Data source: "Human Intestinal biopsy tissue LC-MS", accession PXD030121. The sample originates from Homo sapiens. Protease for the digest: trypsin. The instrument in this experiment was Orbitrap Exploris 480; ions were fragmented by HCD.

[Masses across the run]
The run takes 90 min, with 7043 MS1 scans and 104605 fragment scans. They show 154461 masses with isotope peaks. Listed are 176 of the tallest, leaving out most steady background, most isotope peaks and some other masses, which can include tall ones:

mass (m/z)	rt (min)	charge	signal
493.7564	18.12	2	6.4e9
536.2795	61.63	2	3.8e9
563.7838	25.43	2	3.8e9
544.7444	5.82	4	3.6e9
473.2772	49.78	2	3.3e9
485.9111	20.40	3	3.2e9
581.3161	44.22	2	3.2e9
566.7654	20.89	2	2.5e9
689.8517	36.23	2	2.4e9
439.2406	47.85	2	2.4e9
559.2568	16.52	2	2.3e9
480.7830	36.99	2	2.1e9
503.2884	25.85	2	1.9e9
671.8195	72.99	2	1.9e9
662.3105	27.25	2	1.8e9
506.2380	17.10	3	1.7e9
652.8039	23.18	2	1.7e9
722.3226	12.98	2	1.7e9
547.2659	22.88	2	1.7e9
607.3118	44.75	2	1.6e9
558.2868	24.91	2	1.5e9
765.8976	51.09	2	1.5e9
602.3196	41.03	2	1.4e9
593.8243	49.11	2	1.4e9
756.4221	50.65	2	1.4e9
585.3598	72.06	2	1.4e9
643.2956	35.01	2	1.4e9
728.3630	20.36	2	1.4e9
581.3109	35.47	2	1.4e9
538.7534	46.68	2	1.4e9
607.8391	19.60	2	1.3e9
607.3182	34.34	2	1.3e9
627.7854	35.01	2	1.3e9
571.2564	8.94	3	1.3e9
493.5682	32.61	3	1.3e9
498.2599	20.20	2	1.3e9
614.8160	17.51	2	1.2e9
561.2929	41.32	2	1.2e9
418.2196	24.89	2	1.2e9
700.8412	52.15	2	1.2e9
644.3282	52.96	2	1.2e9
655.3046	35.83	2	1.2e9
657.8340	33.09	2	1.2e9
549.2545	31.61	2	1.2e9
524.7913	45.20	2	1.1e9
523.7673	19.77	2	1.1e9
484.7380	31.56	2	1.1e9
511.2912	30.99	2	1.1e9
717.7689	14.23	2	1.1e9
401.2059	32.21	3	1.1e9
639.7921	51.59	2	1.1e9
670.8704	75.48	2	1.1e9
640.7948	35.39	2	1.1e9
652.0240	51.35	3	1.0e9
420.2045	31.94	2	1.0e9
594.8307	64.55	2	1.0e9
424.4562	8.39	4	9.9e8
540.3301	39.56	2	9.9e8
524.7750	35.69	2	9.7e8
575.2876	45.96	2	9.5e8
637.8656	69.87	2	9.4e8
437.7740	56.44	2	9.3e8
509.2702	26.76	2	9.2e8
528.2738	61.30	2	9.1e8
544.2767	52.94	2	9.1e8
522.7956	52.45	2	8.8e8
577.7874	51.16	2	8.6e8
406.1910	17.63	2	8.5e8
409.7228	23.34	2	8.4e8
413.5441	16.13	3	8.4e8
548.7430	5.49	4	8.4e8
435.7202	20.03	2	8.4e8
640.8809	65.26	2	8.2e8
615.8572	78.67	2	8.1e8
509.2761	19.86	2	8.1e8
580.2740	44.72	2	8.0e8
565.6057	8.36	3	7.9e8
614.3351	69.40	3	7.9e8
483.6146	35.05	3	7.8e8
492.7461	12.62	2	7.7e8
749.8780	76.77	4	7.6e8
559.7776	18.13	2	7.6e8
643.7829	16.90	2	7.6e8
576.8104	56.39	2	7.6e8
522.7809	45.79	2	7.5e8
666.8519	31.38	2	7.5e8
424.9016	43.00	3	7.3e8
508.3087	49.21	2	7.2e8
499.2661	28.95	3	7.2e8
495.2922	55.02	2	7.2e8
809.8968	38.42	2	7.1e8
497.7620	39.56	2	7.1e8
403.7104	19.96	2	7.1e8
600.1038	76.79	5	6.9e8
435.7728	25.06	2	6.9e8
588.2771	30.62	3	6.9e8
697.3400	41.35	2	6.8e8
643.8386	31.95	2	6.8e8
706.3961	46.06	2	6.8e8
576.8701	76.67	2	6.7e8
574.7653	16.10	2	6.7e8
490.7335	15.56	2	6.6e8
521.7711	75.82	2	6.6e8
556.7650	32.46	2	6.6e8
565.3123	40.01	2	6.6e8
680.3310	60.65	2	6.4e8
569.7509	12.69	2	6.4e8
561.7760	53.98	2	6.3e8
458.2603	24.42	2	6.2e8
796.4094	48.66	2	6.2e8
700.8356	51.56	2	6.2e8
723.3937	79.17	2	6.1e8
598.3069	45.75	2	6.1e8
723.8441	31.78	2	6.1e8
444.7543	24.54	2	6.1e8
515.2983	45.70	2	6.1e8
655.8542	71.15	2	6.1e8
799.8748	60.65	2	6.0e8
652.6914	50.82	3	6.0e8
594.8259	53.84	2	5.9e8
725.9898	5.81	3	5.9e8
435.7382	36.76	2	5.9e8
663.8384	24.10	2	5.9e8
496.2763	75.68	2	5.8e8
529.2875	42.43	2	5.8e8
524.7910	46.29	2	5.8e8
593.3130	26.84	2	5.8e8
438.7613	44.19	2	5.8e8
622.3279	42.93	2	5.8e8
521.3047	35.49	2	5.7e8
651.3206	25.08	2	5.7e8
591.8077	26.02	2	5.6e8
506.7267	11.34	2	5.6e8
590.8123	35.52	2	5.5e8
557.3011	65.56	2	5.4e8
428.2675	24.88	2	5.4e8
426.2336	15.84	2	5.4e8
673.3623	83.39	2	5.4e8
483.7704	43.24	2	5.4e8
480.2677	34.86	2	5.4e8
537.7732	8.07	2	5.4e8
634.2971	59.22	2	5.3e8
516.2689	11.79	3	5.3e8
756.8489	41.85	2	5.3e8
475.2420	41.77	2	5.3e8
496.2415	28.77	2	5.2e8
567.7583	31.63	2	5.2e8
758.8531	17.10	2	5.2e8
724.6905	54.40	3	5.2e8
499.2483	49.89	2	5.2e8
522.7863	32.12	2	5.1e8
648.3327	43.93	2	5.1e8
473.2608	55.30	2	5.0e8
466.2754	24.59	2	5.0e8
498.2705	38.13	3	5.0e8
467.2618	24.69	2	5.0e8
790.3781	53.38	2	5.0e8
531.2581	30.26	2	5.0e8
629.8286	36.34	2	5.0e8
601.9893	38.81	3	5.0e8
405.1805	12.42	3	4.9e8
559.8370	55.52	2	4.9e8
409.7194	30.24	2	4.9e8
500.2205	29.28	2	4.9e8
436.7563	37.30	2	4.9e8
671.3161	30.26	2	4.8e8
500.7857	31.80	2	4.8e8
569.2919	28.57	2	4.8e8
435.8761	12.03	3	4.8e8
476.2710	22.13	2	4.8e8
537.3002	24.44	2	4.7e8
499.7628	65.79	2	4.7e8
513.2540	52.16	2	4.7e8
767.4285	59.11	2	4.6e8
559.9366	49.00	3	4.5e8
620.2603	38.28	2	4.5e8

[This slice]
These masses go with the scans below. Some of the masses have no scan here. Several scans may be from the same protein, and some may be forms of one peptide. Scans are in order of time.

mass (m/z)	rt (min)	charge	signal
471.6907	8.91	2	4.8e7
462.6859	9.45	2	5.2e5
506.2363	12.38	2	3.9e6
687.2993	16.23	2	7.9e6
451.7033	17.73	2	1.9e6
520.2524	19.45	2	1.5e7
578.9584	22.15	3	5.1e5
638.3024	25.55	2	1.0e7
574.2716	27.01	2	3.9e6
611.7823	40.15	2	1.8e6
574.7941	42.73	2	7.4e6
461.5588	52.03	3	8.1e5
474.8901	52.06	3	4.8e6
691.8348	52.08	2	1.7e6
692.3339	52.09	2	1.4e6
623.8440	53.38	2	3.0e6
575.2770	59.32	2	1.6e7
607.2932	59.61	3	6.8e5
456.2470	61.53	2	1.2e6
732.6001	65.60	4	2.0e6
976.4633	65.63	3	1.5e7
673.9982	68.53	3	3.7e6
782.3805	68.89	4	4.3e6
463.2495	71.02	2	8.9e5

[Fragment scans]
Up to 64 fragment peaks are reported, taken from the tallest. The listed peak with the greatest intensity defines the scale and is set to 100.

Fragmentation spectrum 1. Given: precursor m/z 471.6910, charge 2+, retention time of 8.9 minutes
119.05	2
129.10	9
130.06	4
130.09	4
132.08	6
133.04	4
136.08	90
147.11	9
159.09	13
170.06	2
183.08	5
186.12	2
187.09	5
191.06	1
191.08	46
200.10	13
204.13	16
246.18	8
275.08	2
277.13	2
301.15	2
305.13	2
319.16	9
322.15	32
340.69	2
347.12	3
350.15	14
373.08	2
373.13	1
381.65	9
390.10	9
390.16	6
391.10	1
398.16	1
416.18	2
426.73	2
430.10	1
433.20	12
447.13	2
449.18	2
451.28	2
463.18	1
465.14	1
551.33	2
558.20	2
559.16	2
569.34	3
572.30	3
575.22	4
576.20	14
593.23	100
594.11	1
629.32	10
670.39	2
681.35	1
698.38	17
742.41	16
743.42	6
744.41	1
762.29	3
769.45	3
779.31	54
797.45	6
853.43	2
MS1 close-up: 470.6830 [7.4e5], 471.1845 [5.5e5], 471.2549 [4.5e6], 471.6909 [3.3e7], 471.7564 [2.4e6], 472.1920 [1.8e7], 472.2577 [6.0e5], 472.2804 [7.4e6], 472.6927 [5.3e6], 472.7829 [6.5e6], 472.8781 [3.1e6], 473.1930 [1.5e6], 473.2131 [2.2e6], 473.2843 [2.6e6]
Likeliest peptide: YWC(+57.02)NDGK (99%)
Source protein: Lysozyme C (LYZ, P61626)
Peaks accounted for: 147.11 (y1 +K), 204.13 (y2 +G), 319.16 (y3 +D), 433.20 (y4 +N), 593.23 (y5 +C(+57.02)), 779.31 (y6 +W), 390.16 (y6²⁺), 350.15 (b2 +YW), 129.10 (y1-H2O), 130.09 (y1-NH3), 186.12 (y2-H2O), 301.15 (y3-H2O), 416.18 (y4-NH3), 575.22 (y5-H2O), 576.20 (y5-NH3), 762.29 (y6-NH3), 381.65 (y6-NH3²⁺), 322.15 (a2), 463.18 (precursor-NH3²⁺), 275.08 (int. C(+57.02)N), 347.12 (int. WC(+57.02)), 390.10 (int. C(+57.02)ND), 447.13 (int. C(+57.02)NDG), 133.04 (Imm-C(cam)), 136.08 (Imm-Y), 159.09 (Imm-W)

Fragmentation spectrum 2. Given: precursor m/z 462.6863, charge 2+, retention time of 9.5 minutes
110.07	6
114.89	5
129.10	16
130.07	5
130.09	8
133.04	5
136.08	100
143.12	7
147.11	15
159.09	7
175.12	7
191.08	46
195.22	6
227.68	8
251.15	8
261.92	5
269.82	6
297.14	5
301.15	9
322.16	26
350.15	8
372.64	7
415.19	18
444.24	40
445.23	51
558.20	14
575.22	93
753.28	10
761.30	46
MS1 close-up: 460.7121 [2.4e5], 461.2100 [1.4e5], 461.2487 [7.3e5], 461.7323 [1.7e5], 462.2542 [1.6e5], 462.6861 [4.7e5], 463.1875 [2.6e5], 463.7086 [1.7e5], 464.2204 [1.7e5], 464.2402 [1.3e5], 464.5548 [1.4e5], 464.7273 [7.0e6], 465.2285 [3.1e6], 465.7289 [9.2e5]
Compared with scan 1, this peptide measures about 18.01 Da lighter. Recurring here: that scan's b2 and y1. Moved by the same mass: that scan's y3 to 301.15, y4 to 415.19, y5 to 575.22, y6 to 761.30.
Likeliest peptide: YWC(+57.02)ND(-18.01)GK (85%)
Source protein: Lysozyme C (LYZ, P61626)
Peaks accounted for: 147.11 (y1 +K), 301.15 (y3 +D(-18.01)G), 415.19 (y4 +N), 575.22 (y5 +C(+57.02)), 761.30 (y6 +W), 350.15 (b2 +YW), 129.10 (y1-H2O), 130.09 (y1-NH3), 558.20 (y5-NH3), 372.64 (y6-NH3²⁺), 322.16 (a2), 133.04 (Imm-C(cam)), 136.08 (Imm-Y), 159.09 (Imm-W)

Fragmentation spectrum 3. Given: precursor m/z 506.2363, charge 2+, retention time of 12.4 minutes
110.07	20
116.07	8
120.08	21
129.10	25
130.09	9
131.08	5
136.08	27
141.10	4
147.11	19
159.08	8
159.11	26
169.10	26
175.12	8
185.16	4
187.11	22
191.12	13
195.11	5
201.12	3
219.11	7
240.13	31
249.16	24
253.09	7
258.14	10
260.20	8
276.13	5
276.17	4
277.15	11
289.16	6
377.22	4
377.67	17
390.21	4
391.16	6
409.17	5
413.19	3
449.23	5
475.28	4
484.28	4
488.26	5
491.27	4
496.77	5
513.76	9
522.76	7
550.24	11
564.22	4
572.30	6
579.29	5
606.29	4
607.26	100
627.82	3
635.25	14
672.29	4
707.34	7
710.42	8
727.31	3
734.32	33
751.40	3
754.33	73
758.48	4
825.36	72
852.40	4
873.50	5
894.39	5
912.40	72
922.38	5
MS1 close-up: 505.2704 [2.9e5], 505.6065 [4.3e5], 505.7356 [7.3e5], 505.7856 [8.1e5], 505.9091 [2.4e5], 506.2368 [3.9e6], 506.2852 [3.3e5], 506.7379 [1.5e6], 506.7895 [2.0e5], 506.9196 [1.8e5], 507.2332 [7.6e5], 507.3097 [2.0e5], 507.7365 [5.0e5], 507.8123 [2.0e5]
Likeliest peptide: VSAFGC(+57.02)NTR (99%)
Source protein: Chymotrypsin-like elastase family member 3B (CELA3B, P08861)
Peaks accounted for: 175.12 (y1 +R), 276.17 (y2 +T), 390.21 (y3 +N), 550.24 (y4 +C(+57.02)), 607.26 (y5 +G), 754.33 (y6 +F), 377.67 (y6²⁺), 825.36 (y7 +A), 413.19 (y7²⁺), 912.40 (y8 +S), 187.11 (b2 +VS), 258.14 (b3 +A), 894.39 (y8-H2O), 169.10 (b2-H2O), 240.13 (b3-H2O), 159.11 (a2), 131.08 (int. SA-CO), 159.08 (int. SA), 191.12 (int. AF-CO), 219.11 (int. AF), 276.13 (int. AFG), 120.08 (Imm-F)

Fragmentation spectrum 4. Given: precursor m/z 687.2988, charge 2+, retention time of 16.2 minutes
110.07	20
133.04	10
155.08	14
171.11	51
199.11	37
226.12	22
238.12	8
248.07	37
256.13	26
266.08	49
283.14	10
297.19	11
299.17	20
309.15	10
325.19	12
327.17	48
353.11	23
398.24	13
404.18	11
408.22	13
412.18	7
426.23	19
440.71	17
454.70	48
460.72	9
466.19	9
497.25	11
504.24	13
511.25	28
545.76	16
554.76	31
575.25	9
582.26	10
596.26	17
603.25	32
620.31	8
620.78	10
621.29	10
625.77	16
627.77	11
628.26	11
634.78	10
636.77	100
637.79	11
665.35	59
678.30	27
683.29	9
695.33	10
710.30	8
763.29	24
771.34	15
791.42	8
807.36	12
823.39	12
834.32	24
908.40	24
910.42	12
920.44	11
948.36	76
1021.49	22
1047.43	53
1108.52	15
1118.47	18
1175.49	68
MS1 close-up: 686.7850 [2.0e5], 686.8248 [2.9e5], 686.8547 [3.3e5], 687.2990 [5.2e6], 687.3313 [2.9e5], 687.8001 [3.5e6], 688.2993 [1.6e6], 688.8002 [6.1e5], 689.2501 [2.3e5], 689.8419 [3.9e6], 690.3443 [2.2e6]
Likeliest peptide: TPGAVNAC(+57.02)HLSC(+57.02)S (99%)
Source protein: Lysozyme C (LYZ, P61626)
Peaks accounted for: 266.08 (y2 +C(+57.02)S), 353.11 (y3 +S), 466.19 (y4 +L), 603.25 (y5 +H), 763.29 (y6 +C(+57.02)), 834.32 (y7 +A), 948.36 (y8 +N), 1047.43 (y9 +V), 1118.47 (y10 +A), 1175.49 (y11 +G), 636.77 (y12²⁺ +P), 199.11 (b2 +TP), 256.13 (b3 +G), 327.17 (b4 +A), 426.23 (b5 +V), 771.34 (b8 +NAC(+57.02)), 908.40 (b9 +H), 454.70 (b9²⁺), 1021.49 (b10 +L), 511.25 (b10²⁺), 1108.52 (b11 +S), 554.76 (b11²⁺), 634.78 (b12²⁺ +C(+57.02)), 248.07 (y2-H2O), 627.77 (y12-H2O²⁺), 628.26 (y12-NH3²⁺), 238.12 (b3-H2O), 309.15 (b4-H2O), 408.22 (b5-H2O), 545.76 (b11-H2O²⁺), 625.77 (b12-H2O²⁺), 171.11 (a2), 299.17 (a4), 398.24 (a5), 678.30 (precursor-H2O²⁺), 155.08 (int. PG), 226.12 (int. PGA), 325.19 (int. PGAV), 110.07 (Imm-H), 133.04 (Imm-C(cam))

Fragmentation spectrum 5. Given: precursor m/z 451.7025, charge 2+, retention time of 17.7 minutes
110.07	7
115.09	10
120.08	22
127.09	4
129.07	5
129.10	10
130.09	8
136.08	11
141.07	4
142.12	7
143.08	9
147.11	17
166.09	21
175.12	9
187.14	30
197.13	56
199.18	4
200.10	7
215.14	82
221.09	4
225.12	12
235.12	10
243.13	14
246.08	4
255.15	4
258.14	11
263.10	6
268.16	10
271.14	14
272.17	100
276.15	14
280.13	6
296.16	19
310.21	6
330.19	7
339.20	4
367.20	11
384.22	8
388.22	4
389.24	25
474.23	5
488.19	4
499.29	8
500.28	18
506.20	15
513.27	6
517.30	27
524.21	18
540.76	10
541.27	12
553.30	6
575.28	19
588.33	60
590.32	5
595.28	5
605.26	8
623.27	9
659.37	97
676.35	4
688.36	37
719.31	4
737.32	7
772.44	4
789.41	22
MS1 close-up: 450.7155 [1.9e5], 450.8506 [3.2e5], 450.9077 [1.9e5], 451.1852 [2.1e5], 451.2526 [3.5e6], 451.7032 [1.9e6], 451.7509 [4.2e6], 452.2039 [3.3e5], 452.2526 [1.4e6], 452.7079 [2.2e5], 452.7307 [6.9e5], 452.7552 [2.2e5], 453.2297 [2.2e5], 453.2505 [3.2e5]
Likeliest peptide: HPDSSVNF (55%)
Source protein: High mobility group protein B2 (HMGB2, P26583), if the peptide is right
Peaks accounted for: 166.09 (y1 +F), 280.13 (y2 +N), 235.12 (b2 +HP), 524.21 (b5 +DSS), 623.27 (b6 +V), 737.32 (b7 +N), 263.10 (y2-NH3), 506.20 (b5-H2O), 605.26 (b6-H2O), 719.31 (b7-H2O), 595.28 (a6), 110.07 (Imm-H), 120.08 (Imm-F)

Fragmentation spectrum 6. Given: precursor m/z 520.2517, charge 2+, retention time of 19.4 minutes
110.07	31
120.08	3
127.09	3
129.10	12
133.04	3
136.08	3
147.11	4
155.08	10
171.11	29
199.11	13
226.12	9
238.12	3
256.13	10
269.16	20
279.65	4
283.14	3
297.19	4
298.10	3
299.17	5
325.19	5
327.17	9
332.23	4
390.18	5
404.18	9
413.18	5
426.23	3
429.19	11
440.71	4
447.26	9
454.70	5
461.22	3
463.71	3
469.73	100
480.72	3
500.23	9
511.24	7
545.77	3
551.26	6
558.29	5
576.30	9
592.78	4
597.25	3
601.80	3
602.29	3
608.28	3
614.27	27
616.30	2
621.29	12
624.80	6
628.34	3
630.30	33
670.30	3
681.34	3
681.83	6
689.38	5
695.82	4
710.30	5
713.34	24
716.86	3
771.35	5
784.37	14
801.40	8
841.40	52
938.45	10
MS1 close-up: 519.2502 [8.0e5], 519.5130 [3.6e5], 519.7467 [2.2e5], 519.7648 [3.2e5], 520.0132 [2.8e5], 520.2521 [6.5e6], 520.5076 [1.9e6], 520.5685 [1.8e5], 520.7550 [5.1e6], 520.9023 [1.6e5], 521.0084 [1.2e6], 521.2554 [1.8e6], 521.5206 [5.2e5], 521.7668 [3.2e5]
Relative to scan 4, this peptide measures about 334.09 Da lighter. The peaks in common include scan 4's b2, b3, b4, b5, b8 and b9²⁺. Moved by the same mass: scan 4's y5 to 269.16 (y2 here), y6 to 429.19 (y3 here), y7 to 500.23 (y4 here), y8 to 614.27 (y5 here), y9 to 713.34 (y6 here).
Likeliest peptide: TPGAVNAC(+57.02)HL (99%)
Source protein: Lysozyme C (LYZ, P61626)
Peaks accounted for: 269.16 (y2 +HL), 429.19 (y3 +C(+57.02)), 500.23 (y4 +A), 614.27 (y5 +N), 713.34 (y6 +V), 784.37 (y7 +A), 841.40 (y8 +G), 938.45 (y9 +P), 469.73 (y9²⁺), 199.11 (b2 +TP), 256.13 (b3 +G), 327.17 (b4 +A), 426.23 (b5 +V), 771.35 (b8 +NAC(+57.02)), 454.70 (b9²⁺ +H), 597.25 (y5-NH3), 238.12 (b3-H2O), 171.11 (a2), 299.17 (a4), 511.24 (precursor-H2O²⁺), 127.09 (int. PG-CO), 155.08 (int. PG), 226.12 (int. PGA), 298.10 (int. C(+57.02)H), 325.19 (int. PGAV), 110.07 (Imm-H), 133.04 (Imm-C(cam))

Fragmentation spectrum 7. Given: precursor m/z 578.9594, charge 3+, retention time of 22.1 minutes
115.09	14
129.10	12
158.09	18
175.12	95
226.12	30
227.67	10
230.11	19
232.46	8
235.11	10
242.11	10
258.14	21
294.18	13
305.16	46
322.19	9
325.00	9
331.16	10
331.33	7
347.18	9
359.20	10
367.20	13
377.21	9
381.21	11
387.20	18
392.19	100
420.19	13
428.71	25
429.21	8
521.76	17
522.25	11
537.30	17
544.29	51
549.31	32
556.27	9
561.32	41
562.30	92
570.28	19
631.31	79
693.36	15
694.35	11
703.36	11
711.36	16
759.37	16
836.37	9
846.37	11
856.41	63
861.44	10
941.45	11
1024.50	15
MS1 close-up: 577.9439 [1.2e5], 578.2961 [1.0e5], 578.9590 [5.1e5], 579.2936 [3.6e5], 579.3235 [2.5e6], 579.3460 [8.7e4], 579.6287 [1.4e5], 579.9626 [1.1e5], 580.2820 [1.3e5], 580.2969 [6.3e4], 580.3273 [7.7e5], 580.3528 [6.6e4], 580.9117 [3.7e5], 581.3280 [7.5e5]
Likeliest peptide: TQTPPVSPAPQPTEER (99%)
Source protein: Src substrate cortactin (CTTN, Q14247)
Peaks accounted for: 175.12 (y1 +R), 631.31 (y5), 759.37 (y6 +Q), 856.41 (y7 +P), 428.71 (y7²⁺), 1024.50 (y9 +PA), 556.27 (y10²⁺ +S), 230.11 (b2 +TQ), 331.16 (b3 +T), 711.36 (b7), 158.09 (y1-NH3), 420.19 (y7-NH3²⁺), 693.36 (b7-H2O), 861.44 (b9-H2O), 294.18 (int. PPV), 381.21 (int. PPVS)

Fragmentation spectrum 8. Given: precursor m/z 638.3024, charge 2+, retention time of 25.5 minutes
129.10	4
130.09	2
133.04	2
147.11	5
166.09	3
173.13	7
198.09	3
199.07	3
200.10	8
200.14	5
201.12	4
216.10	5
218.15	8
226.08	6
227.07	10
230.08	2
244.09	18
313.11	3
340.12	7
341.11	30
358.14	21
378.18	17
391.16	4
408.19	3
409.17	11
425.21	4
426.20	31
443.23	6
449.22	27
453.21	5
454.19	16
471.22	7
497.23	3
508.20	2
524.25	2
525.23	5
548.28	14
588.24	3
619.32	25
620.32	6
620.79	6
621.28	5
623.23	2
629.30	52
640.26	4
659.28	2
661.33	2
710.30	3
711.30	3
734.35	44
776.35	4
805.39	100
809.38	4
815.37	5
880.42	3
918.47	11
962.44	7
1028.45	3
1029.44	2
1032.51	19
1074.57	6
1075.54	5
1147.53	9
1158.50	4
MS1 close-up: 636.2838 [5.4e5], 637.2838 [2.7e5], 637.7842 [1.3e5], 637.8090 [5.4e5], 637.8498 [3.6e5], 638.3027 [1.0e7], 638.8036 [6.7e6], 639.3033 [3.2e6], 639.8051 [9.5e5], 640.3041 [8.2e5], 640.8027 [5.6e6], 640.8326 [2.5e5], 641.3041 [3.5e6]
Likeliest peptide: QDNIADAVAC(+57.02)AK (99%)
Source protein: Lysozyme C (LYZ, P61626)
Peaks accounted for: 147.11 (y1 +K), 218.15 (y2 +A), 378.18 (y3 +C(+57.02)), 449.22 (y4 +A), 548.28 (y5 +V), 619.32 (y6 +A), 734.35 (y7 +D), 805.39 (y8 +A), 918.47 (y9 +I), 1032.51 (y10 +N), 1147.53 (y11 +D), 244.09 (b2 +QD), 358.14 (b3 +N), 471.22 (b4 +I), 129.10 (y1-H2O), 130.09 (y1-NH3), 200.14 (y2-H2O), 201.12 (y2-NH3), 226.08 (b2-H2O), 227.07 (b2-NH3), 340.12 (b3-H2O), 341.11 (b3-NH3), 453.21 (b4-H2O), 454.19 (b4-NH3), 525.23 (b5-NH3), 640.26 (b6-NH3), 710.30 (b7-H2O), 711.30 (b7-NH3), 809.38 (b8-H2O), 880.42 (b9-H2O), 216.10 (a2), 443.23 (a4), 629.30 (precursor-H2O²⁺), 133.04 (Imm-C(cam))

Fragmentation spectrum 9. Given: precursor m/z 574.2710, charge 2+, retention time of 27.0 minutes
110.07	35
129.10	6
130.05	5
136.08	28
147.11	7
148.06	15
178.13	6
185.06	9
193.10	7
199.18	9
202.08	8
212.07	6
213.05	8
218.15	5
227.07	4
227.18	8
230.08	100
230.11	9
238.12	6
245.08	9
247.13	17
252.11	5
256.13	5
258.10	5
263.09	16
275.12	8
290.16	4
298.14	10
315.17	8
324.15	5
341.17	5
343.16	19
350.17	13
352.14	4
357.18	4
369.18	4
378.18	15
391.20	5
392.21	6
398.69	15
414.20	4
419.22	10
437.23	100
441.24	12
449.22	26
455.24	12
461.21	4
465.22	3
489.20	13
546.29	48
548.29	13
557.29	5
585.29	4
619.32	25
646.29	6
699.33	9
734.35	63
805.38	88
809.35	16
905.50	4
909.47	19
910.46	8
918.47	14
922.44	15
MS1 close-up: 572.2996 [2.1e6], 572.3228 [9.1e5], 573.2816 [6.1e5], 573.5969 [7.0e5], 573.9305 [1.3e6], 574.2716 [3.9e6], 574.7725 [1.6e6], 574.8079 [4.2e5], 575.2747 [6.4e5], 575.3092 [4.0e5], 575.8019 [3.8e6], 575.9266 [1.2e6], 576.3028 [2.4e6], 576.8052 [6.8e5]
Compared with scan 8, the neutral mass is about 128.06 Da lighter. Recurring here: scan 8's y1, y2, y3, y4, y6, y7, y8 and y9. Moved by the same mass: that scan's b3 to 230.08 (b2 here), b4 to 343.16 (b3 here).
Likeliest peptide: DNIADAVAC(+57.02)AK (99%)
Source protein: Lysozyme C (LYZ, P61626)
Peaks accounted for: 147.11 (y1 +K), 218.15 (y2 +A), 378.18 (y3 +C(+57.02)), 449.22 (y4 +A), 619.32 (y6 +AV), 734.35 (y7 +D), 805.38 (y8 +A), 918.47 (y9 +I), 230.08 (b2 +DN), 343.16 (b3 +I), 414.20 (b4 +A), 699.33 (b7 +DAV), 129.10 (y1-H2O), 212.07 (b2-H2O), 213.05 (b2-NH3), 202.08 (a2), 315.17 (a3), 357.18 (int. ADAV)

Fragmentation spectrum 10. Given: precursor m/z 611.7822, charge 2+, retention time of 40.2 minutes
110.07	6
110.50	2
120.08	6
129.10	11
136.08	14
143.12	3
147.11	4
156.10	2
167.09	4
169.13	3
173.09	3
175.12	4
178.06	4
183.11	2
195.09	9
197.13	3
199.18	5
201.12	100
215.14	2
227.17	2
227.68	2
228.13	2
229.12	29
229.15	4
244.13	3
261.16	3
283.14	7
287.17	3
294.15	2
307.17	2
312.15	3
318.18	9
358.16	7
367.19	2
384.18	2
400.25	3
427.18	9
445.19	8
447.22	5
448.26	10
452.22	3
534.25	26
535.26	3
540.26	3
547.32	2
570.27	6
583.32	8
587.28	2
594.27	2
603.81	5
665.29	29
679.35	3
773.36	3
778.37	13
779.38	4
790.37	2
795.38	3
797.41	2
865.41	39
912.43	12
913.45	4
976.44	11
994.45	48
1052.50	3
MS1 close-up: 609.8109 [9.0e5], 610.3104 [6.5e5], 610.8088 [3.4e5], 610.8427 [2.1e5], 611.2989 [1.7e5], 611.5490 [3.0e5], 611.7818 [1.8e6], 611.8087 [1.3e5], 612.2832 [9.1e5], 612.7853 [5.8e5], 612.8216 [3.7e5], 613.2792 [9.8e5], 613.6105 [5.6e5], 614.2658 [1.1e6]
Likeliest peptide: DIESLMSEGNK (99%)
Source protein: Kinesin-like protein KIF13B (KIF13B, Q9NQT8) (or a close relative)
Peaks accounted for: 147.11 (y1 +K), 261.16 (y2 +N), 318.18 (y3 +G), 447.22 (y4 +E), 534.25 (y5 +S), 665.29 (y6 +M), 778.37 (y7 +L), 865.41 (y8 +S), 994.45 (y9 +E), 229.12 (b2 +DI), 358.16 (b3 +E), 445.19 (b4 +S), 129.10 (y1-H2O), 244.13 (y2-NH3), 976.44 (y9-H2O), 427.18 (b4-H2O), 540.26 (b5-H2O), 201.12 (a2)

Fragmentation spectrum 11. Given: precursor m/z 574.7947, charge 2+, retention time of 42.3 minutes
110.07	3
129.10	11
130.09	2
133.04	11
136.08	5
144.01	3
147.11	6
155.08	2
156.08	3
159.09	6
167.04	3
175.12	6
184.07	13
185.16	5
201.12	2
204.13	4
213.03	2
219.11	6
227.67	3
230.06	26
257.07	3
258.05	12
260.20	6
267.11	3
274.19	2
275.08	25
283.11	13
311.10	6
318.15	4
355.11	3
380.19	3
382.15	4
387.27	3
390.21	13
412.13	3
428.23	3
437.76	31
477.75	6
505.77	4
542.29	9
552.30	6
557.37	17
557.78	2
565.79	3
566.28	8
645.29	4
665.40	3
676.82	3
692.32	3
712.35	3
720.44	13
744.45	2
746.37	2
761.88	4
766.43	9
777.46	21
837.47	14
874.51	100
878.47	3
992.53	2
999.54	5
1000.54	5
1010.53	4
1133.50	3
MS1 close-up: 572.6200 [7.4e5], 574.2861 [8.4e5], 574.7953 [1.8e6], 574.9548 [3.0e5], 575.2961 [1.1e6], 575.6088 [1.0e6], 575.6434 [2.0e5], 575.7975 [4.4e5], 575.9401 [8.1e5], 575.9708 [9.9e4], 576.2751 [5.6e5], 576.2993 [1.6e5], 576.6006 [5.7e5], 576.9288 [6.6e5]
Likeliest peptide: C(+57.02)NPGYGLLVR (99%)
Source protein: Kinesin-like protein KIF13B (KIF13B, Q9NQT8)
Peaks accounted for: 175.12 (y1 +R), 274.19 (y2 +V), 387.27 (y3 +L), 557.37 (y5 +GL), 720.44 (y6 +Y), 777.46 (y7 +G), 874.51 (y8 +P), 437.76 (y8²⁺), 275.08 (b2 +C(+57.02)N), 257.07 (b2-H2O), 258.05 (b2-NH3), 355.11 (b3-NH3), 412.13 (b4-NH3), 133.04 (a1), 565.79 (precursor-H2O²⁺), 566.28 (precursor-NH3²⁺), 155.08 (int. PG), 318.15 (int. PGY), 136.08 (Imm-Y)

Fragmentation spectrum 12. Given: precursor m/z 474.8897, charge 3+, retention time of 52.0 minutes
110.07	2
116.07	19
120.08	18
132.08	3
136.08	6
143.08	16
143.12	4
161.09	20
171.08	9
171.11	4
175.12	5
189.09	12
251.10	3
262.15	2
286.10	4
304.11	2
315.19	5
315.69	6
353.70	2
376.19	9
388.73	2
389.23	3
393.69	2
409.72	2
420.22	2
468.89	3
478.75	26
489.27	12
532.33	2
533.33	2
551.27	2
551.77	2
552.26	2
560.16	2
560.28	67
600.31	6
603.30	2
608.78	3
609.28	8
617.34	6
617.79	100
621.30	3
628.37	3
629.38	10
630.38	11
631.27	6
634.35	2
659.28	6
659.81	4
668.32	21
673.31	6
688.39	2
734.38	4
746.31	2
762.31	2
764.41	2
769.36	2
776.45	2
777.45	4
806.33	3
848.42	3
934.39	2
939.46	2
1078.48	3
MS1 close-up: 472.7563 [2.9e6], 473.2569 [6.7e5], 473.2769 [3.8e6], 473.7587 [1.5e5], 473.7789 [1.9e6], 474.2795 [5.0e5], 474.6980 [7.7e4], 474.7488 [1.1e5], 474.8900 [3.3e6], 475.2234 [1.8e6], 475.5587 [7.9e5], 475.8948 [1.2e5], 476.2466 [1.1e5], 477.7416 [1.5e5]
Likeliest peptide: no peptide assigned

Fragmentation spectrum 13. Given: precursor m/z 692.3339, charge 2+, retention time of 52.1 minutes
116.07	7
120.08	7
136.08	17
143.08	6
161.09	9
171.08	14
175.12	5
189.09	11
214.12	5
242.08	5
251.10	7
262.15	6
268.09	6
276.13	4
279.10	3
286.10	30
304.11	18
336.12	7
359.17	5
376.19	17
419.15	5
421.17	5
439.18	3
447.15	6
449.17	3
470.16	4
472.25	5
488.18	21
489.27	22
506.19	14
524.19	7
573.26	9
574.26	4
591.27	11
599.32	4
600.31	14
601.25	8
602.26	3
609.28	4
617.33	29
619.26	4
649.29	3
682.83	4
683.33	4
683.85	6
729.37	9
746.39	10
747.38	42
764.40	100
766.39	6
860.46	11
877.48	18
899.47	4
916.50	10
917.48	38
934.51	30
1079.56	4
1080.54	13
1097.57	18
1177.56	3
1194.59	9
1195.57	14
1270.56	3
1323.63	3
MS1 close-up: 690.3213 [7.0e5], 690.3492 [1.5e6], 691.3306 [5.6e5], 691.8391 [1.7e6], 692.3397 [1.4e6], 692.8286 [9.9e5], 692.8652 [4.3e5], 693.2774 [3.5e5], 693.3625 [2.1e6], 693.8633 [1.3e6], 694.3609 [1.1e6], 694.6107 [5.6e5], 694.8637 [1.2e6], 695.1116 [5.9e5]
Likeliest peptide: no reliable match

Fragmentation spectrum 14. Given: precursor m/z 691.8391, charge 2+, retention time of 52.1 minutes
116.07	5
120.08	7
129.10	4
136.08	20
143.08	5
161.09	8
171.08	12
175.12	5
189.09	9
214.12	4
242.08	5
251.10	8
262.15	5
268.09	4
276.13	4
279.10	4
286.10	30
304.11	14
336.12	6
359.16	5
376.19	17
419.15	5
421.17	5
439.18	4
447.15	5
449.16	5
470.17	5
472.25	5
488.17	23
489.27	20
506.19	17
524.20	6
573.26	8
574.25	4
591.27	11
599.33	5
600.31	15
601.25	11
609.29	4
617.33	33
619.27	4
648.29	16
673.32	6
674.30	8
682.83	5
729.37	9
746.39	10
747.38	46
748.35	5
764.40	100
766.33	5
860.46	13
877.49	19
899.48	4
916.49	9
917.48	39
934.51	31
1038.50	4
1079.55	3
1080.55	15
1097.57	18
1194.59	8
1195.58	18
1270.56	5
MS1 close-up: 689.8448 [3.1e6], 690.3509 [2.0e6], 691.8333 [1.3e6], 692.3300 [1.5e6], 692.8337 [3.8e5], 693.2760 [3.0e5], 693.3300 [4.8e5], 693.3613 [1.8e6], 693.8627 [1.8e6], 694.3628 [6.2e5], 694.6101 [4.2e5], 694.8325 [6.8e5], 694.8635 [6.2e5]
Likeliest peptide: STD(-18.01)YGIFQINSR (85%)
Source protein: Lysozyme C (LYZ, P61626)
Peaks accounted for: 175.12 (y1 +R), 262.15 (y2 +S), 376.19 (y3 +N), 489.27 (y4 +I), 617.33 (y5 +Q), 764.40 (y6 +F), 877.49 (y7 +I), 934.51 (y8 +G), 1097.57 (y9 +Y), 1194.59 (y10 +D(-18.01)), 189.09 (b2 +ST), 286.10 (b3 +D(-18.01)), 449.16 (b4 +Y), 506.19 (b5 +G), 619.27 (b6 +I), 766.33 (b7 +F), 359.16 (y3-NH3), 472.25 (y4-NH3), 599.33 (y5-H2O), 600.31 (y5-NH3), 746.39 (y6-H2O), 747.38 (y6-NH3), 860.46 (y7-NH3), 916.49 (y8-H2O), 917.48 (y8-NH3), 1079.55 (y9-H2O), 1080.55 (y9-NH3), 171.08 (b2-H2O), 268.09 (b3-H2O), 488.17 (b5-H2O), 601.25 (b6-H2O), 161.09 (a2), 421.17 (a4), 591.27 (a6), 682.83 (precursor-H2O²⁺), 276.13 (int. FQ), 419.15 (int. TD(-18.01)YG), 120.08 (Imm-F), 136.08 (Imm-Y)

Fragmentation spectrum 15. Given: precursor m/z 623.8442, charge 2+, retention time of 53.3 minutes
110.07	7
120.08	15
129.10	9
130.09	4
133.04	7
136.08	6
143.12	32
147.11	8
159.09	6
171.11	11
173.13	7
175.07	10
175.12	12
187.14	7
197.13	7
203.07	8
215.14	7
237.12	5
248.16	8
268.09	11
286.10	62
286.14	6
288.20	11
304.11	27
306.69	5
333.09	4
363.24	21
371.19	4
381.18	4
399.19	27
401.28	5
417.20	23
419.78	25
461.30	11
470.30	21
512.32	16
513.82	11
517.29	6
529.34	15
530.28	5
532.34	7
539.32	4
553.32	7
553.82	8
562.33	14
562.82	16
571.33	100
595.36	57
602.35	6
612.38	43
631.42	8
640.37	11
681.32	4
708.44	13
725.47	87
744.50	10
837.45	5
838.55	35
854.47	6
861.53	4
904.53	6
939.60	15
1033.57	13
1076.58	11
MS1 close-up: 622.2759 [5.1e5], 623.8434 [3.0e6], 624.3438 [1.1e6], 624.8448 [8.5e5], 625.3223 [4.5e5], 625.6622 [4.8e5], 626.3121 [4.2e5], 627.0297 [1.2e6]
Likeliest peptide: GLGDC(+57.02)LVK(+43.01)ITK (40%)
Source protein: ADP/ATP translocase 3 (SLC25A6, P12236), if the peptide is right
Peaks accounted for: 147.11 (y1 +K), 248.16 (y2 +T), 532.34 (y4 +K(+43.01)I), 631.42 (y5 +V), 744.50 (y6 +L), 904.53 (y7 +C(+57.02)), 1076.58 (y9 +GD), 171.11 (b2 +GL), 129.10 (y1-H2O), 130.09 (y1-NH3), 530.28 (y9-NH3²⁺), 143.12 (a2), 133.04 (Imm-C(cam))

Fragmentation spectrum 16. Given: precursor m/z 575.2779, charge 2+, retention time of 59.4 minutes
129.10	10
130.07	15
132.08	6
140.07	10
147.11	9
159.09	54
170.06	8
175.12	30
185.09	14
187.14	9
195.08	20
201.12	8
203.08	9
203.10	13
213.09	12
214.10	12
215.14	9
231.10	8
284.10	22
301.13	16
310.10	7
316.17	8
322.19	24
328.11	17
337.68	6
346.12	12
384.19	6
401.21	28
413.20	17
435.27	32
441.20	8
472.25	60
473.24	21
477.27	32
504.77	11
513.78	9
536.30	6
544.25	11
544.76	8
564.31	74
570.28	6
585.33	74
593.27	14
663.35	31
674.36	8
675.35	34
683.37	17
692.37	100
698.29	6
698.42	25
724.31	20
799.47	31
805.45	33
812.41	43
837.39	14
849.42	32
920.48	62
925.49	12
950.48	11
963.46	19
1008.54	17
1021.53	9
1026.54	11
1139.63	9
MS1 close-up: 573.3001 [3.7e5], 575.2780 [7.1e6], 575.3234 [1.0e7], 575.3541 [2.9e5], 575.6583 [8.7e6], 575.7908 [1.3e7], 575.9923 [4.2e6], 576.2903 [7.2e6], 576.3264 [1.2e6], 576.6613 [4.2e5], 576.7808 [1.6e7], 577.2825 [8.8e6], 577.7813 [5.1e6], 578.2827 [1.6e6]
Likeliest peptide: WNWWGSSVK (99%)
Source protein: Chymotrypsin-like elastase family member 3B (CELA3B, P08861)
Peaks accounted for: 147.11 (y1 +K), 477.27 (y5), 663.35 (y6 +W), 849.42 (y7 +W), 963.46 (y8 +N), 301.13 (b2 +WN), 129.10 (y1-H2O), 284.10 (b2-NH3), 159.09 (Imm-W)

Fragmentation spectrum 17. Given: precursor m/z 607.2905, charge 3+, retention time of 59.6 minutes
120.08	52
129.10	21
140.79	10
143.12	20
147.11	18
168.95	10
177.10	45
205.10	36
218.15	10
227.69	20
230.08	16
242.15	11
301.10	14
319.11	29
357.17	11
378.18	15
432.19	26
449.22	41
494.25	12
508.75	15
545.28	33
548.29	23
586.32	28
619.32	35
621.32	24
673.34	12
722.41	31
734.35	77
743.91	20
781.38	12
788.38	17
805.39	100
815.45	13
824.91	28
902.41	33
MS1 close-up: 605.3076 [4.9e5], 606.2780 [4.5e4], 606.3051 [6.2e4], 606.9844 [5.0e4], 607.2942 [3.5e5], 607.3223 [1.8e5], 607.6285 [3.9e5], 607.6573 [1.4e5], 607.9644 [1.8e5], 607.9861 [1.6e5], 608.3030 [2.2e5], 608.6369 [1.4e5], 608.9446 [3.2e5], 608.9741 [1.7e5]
Against scan 8, this peptide measures about 544.26 Da heavier. The peaks in common include scan 8's y1, y2, y3, y4, y5, y6, y7 and y8. Moved by the same mass: that scan's b3 to 902.41 (b8 here).
Likeliest peptide: C(+57.02)SALLQDNIADAVAC(+57.02)AK (99%)
Source protein: Lysozyme C (LYZ, P61626)
Peaks accounted for: 147.11 (y1 +K), 218.15 (y2 +A), 378.18 (y3 +C(+57.02)), 449.22 (y4 +A), 548.29 (y5 +V), 619.32 (y6 +A), 734.35 (y7 +D), 805.39 (y8 +A), 319.11 (b3 +C(+57.02)SA), 432.19 (b4 +L), 545.28 (b5 +L), 673.34 (b6 +Q), 902.41 (b8 +DN), 129.10 (y1-H2O), 301.10 (b3-H2O), 230.08 (int. DN), 242.15 (int. LQ)

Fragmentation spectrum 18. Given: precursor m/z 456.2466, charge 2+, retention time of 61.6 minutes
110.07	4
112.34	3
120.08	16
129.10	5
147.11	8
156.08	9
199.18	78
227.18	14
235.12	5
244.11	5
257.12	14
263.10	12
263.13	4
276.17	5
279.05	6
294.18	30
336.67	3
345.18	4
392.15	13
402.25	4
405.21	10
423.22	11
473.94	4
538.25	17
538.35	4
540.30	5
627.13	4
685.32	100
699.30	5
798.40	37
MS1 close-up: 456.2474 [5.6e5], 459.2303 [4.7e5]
Likeliest peptide: LLFDEFK (99%)
Source protein: Pirin (PIR, O00625)
Peaks accounted for: 147.11 (y1 +K), 294.18 (y2 +F), 423.22 (y3 +E), 538.25 (y4 +D), 685.32 (y5 +F), 798.40 (y6 +L), 227.18 (b2 +LL), 129.10 (y1-H2O), 276.17 (y2-H2O), 405.21 (y3-H2O), 199.18 (a2), 263.10 (int. FD), 120.08 (Imm-F)

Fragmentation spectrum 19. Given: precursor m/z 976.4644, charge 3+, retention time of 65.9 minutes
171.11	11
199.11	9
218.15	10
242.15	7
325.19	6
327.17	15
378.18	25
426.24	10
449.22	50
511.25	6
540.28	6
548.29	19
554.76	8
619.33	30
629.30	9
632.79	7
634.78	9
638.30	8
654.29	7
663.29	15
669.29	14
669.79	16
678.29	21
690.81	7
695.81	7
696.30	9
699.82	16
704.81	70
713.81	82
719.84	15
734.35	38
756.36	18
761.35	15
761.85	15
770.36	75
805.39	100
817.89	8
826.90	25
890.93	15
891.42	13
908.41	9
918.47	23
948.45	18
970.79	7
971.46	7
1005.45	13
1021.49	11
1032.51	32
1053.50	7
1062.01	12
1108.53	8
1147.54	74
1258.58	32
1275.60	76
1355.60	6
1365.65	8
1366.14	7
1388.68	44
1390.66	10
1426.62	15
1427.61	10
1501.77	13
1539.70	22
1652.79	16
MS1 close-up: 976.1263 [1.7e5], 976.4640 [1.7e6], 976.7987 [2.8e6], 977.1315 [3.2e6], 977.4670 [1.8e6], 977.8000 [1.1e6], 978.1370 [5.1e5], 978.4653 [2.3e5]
Compared with scan 17, this peptide measures about 1107.52 Da heavier. Shared peaks include scan 17's y2, y3, y4, y5, y6, y7 and y8. Moved by the same mass: scan 17's b3 to 1426.62 (b14 here), b4 to 1539.70 (b15 here), b5 to 1652.79 (b16 here).
Likeliest peptide: TPGAVNAC(+57.02)HLSC(+57.02)SALLQDNIADAVAC(+57.02)AK (99%)
Source protein: Lysozyme C (LYZ, P61626)
Peaks accounted for: 218.15 (y2 +AK), 378.18 (y3 +C(+57.02)), 449.22 (y4 +A), 548.29 (y5 +V), 619.33 (y6 +A), 734.35 (y7 +D), 805.39 (y8 +A), 918.47 (y9 +I), 1032.51 (y10 +N), 1147.54 (y11 +D), 1275.60 (y12 +Q), 638.30 (y12²⁺), 1388.68 (y13 +L), 1501.77 (y14 +L), 891.42 (y25³⁺), 199.11 (b2 +TP), 327.17 (b4 +GA), 426.24 (b5 +V), 540.28 (b6 +N), 908.41 (b9 +AC(+57.02)H), 1021.49 (b10 +L), 511.25 (b10²⁺), 1108.53 (b11 +S), 554.76 (b11²⁺), 634.78 (b12²⁺ +C(+57.02)), 678.29 (b13²⁺ +S), 1426.62 (b14 +A), 713.81 (b14²⁺), 1539.70 (b15 +L), 770.36 (b15²⁺), 1652.79 (b16 +L), 826.90 (b16²⁺), 890.93 (b17²⁺ +Q), 948.45 (b18²⁺ +D), 1005.45 (b19²⁺ +N), 1062.01 (b20²⁺ +I), 1258.58 (y12-NH3), 629.30 (y12-H2O²⁺), 669.29 (b13-H2O²⁺), 669.79 (b13-NH3²⁺), 704.81 (b14-H2O²⁺), 761.35 (b15-H2O²⁺), 761.85 (b15-NH3²⁺), 817.89 (b16-H2O²⁺), 1053.50 (b20-NH3²⁺), 171.11 (a2), 970.79 (precursor-NH3³⁺), 242.15 (int. LQ), 325.19 (int. PGAV)

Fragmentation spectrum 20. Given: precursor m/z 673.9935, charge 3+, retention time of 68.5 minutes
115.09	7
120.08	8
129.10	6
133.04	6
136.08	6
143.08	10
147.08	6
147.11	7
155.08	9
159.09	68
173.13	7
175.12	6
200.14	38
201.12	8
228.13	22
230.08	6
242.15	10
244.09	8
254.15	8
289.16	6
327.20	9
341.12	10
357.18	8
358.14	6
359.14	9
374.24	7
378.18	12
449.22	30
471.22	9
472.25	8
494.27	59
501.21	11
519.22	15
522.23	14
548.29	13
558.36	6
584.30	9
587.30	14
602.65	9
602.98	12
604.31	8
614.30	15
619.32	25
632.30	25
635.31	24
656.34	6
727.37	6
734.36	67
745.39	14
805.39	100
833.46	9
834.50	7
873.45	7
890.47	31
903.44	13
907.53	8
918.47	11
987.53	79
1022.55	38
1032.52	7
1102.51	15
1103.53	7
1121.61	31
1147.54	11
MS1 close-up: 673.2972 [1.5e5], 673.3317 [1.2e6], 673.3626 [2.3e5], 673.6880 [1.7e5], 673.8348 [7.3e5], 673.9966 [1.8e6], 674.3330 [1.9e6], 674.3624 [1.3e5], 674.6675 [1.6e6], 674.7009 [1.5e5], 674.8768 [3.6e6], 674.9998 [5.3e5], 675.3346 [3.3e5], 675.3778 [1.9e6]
Relative to scan 17, the neutral mass is about 200.11 Da heavier. The peaks in common include that scan's y1, y3, y4, y5, y6 and y8. Shifted by that mass: scan 17's b3 to 519.22 (b5 here), b4 to 632.30 (b6 here), b5 to 745.39 (b7 here), b6 to 873.45 (b8 here), b8 to 1102.51 (b10 here).
Likeliest peptide: LSC(+57.02)SALLQDNIADAVAC(+57.02)AK (90%)
Source protein: Lysozyme C (LYZ, P61626)
Peaks accounted for: 147.11 (y1 +K), 378.18 (y3 +C(+57.02)A), 449.22 (y4 +A), 548.29 (y5 +V), 619.32 (y6 +A), 805.39 (y8 +AD), 918.47 (y9 +I), 1032.52 (y10 +N), 1147.54 (y11 +D), 201.12 (b2 +LS), 519.22 (b5 +C(+57.02)SA), 632.30 (b6 +L), 745.39 (b7 +L), 873.45 (b8 +Q), 1102.51 (b10 +DN), 129.10 (y1-H2O), 200.14 (y2-H2O), 501.21 (b5-H2O), 614.30 (b6-H2O), 727.37 (b7-H2O), 173.13 (a2), 242.15 (int. AVA), 357.18 (int. LQD), 358.14 (int. QDN), 133.04 (Imm-C(cam))

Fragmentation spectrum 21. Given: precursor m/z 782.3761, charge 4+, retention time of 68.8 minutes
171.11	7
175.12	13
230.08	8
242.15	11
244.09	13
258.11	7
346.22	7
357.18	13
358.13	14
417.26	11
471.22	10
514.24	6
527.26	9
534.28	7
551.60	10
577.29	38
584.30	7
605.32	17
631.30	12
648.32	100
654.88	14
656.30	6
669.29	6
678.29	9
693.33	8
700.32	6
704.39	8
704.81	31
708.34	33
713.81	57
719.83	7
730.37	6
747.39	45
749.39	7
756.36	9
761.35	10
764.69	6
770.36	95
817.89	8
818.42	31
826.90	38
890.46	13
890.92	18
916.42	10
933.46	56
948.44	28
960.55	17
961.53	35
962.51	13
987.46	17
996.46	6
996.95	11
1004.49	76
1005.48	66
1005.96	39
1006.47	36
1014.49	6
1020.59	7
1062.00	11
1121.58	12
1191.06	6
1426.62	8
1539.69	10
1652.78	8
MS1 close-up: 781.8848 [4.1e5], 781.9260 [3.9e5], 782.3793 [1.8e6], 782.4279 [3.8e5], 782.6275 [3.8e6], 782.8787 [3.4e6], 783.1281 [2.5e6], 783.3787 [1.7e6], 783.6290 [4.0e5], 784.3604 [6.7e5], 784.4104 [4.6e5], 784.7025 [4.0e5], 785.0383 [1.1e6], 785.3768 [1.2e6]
Relative to scan 19, the neutral mass is about 199.10 Da heavier. Recurring here: that scan's b14²⁺, b15, b15²⁺, b16, b16²⁺, b17²⁺, b18²⁺ and b20²⁺. Moved by the same mass: scan 19's y2 to 417.26 (y3 here), y3 to 577.29 (y4 here), y4 to 648.32 (y5 here), y5 to 747.39 (y6 here), y6 to 818.42 (y7 here).
Likeliest peptide: TPGAVNAC(+57.02)HLSC(+57.02)SALLQDNIADAVAC(+57.02)AK(+43.01)R (90%)
Source protein: Lysozyme C (LYZ, P61626)
Peaks accounted for: 175.12 (y1 +R), 346.22 (y2 +K(+43.01)), 417.26 (y3 +A), 577.29 (y4 +C(+57.02)), 648.32 (y5 +A), 747.39 (y6 +V), 818.42 (y7 +A), 933.46 (y8 +D), 1004.49 (y9 +A), 678.29 (b13²⁺), 1426.62 (b14 +A), 713.81 (b14²⁺), 1539.69 (b15 +L), 770.36 (b15²⁺), 1652.78 (b16 +L), 826.90 (b16²⁺), 890.92 (b17²⁺ +Q), 948.44 (b18²⁺ +D), 1062.00 (b20²⁺ +NI), 631.30 (y5-NH3), 730.37 (y6-NH3), 916.42 (y8-NH3), 987.46 (y9-NH3), 669.29 (b13-H2O²⁺), 704.81 (b14-H2O²⁺), 761.35 (b15-H2O²⁺), 817.89 (b16-H2O²⁺), 996.46 (b19-H2O²⁺), 996.95 (b19-NH3²⁺), 171.11 (a2), 230.08 (int. DN), 242.15 (int. LQ), 244.09 (int. QD), 258.11 (int. ADA), 357.18 (int. LQD), 358.13 (int. QDN), 471.22 (int. LQDN)

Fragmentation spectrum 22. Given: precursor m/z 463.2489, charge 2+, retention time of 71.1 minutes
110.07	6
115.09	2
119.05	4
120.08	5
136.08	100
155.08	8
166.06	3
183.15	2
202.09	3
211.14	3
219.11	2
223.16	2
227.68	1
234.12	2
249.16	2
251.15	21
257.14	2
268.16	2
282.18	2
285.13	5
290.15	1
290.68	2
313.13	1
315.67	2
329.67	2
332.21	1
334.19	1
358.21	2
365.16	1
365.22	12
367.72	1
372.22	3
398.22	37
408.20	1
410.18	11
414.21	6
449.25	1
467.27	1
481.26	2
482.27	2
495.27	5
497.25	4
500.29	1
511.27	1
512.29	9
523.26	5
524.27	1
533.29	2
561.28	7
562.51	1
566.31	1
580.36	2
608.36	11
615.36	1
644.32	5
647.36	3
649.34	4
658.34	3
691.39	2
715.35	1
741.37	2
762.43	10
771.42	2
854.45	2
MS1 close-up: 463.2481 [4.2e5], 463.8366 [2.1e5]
Likeliest peptide: QERFAFK (50%)
Source protein: Protein phosphatase 1 regulatory subunit 3B (PPP1R3B, Q86XI6), if the peptide is right
Peaks accounted for: 365.22 (y3 +AFK), 512.29 (y4 +F), 414.21 (b3 +QER), 561.28 (b4 +F), 495.27 (y4-NH3), 533.29 (a4), 120.08 (Imm-F)

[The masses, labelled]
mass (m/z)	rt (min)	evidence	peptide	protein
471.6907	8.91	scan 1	YWC(+57.02)NDGK	LYZ
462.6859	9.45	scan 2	YWC(+57.02)ND(-18.01)GK	LYZ
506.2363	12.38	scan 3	VSAFGC(+57.02)NTR	CELA3B
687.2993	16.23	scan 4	TPGAVNAC(+57.02)HLSC(+57.02)S	LYZ
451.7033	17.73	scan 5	HPDSSVNF (uncertain)	HMGB2, if the peptide is right
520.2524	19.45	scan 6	TPGAVNAC(+57.02)HL	LYZ
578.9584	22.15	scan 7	TQTPPVSPAPQPTEER	CTTN
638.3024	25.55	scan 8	QDNIADAVAC(+57.02)AK	LYZ
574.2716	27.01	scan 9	DNIADAVAC(+57.02)AK	LYZ
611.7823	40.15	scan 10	DIESLMSEGNK	KIF13B (or a close relative)
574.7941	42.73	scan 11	C(+57.02)NPGYGLLVR	KIF13B
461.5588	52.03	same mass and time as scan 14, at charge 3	STD(-18.01)YGIFQINSR	LYZ
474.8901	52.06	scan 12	unassigned	-
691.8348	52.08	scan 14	STD(-18.01)YGIFQINSR	LYZ
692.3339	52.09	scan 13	unassigned	-
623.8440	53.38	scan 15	GLGDC(+57.02)LVK(+43.01)ITK (only a guess)	SLC25A6, if the peptide is right
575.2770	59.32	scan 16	WNWWGSSVK	CELA3B
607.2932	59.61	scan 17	C(+57.02)SALLQDNIADAVAC(+57.02)AK	LYZ
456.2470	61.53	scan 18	LLFDEFK	PIR
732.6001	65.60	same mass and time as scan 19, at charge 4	TPGAVNAC(+57.02)HLSC(+57.02)SALLQDNIADAVAC(+57.02)AK	LYZ
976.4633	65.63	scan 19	TPGAVNAC(+57.02)HLSC(+57.02)SALLQDNIADAVAC(+57.02)AK	LYZ
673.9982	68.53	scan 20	LSC(+57.02)SALLQDNIADAVAC(+57.02)AK	LYZ
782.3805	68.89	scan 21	TPGAVNAC(+57.02)HLSC(+57.02)SALLQDNIADAVAC(+57.02)AK(+43.01)R	LYZ
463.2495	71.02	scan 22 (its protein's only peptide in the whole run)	QERFAFK (uncertain)	PPP1R3B, if the peptide is right (rests on one peptide)

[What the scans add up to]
- Scans 1, 2, 4, 6, 8, 9, 14, 17, 19, 20 and 21: 10 peptides of Lysozyme C (LYZ, P61626). These scans cover residues 69-116 of its 148 residues.
- Scans 3 and 16: 2 peptides of Chymotrypsin-like elastase family member 3B (CELA3B, P08861). These scans cover residues 191-199 and 239-247 of its 270 residues.
- Scans 10 and 11: 2 peptides of Kinesin-like protein KIF13B (KIF13B, Q9NQT8). These scans cover residues 196-206 and 1754-1763 of its 1826 residues. 1 of the peptides could also come from a close relative.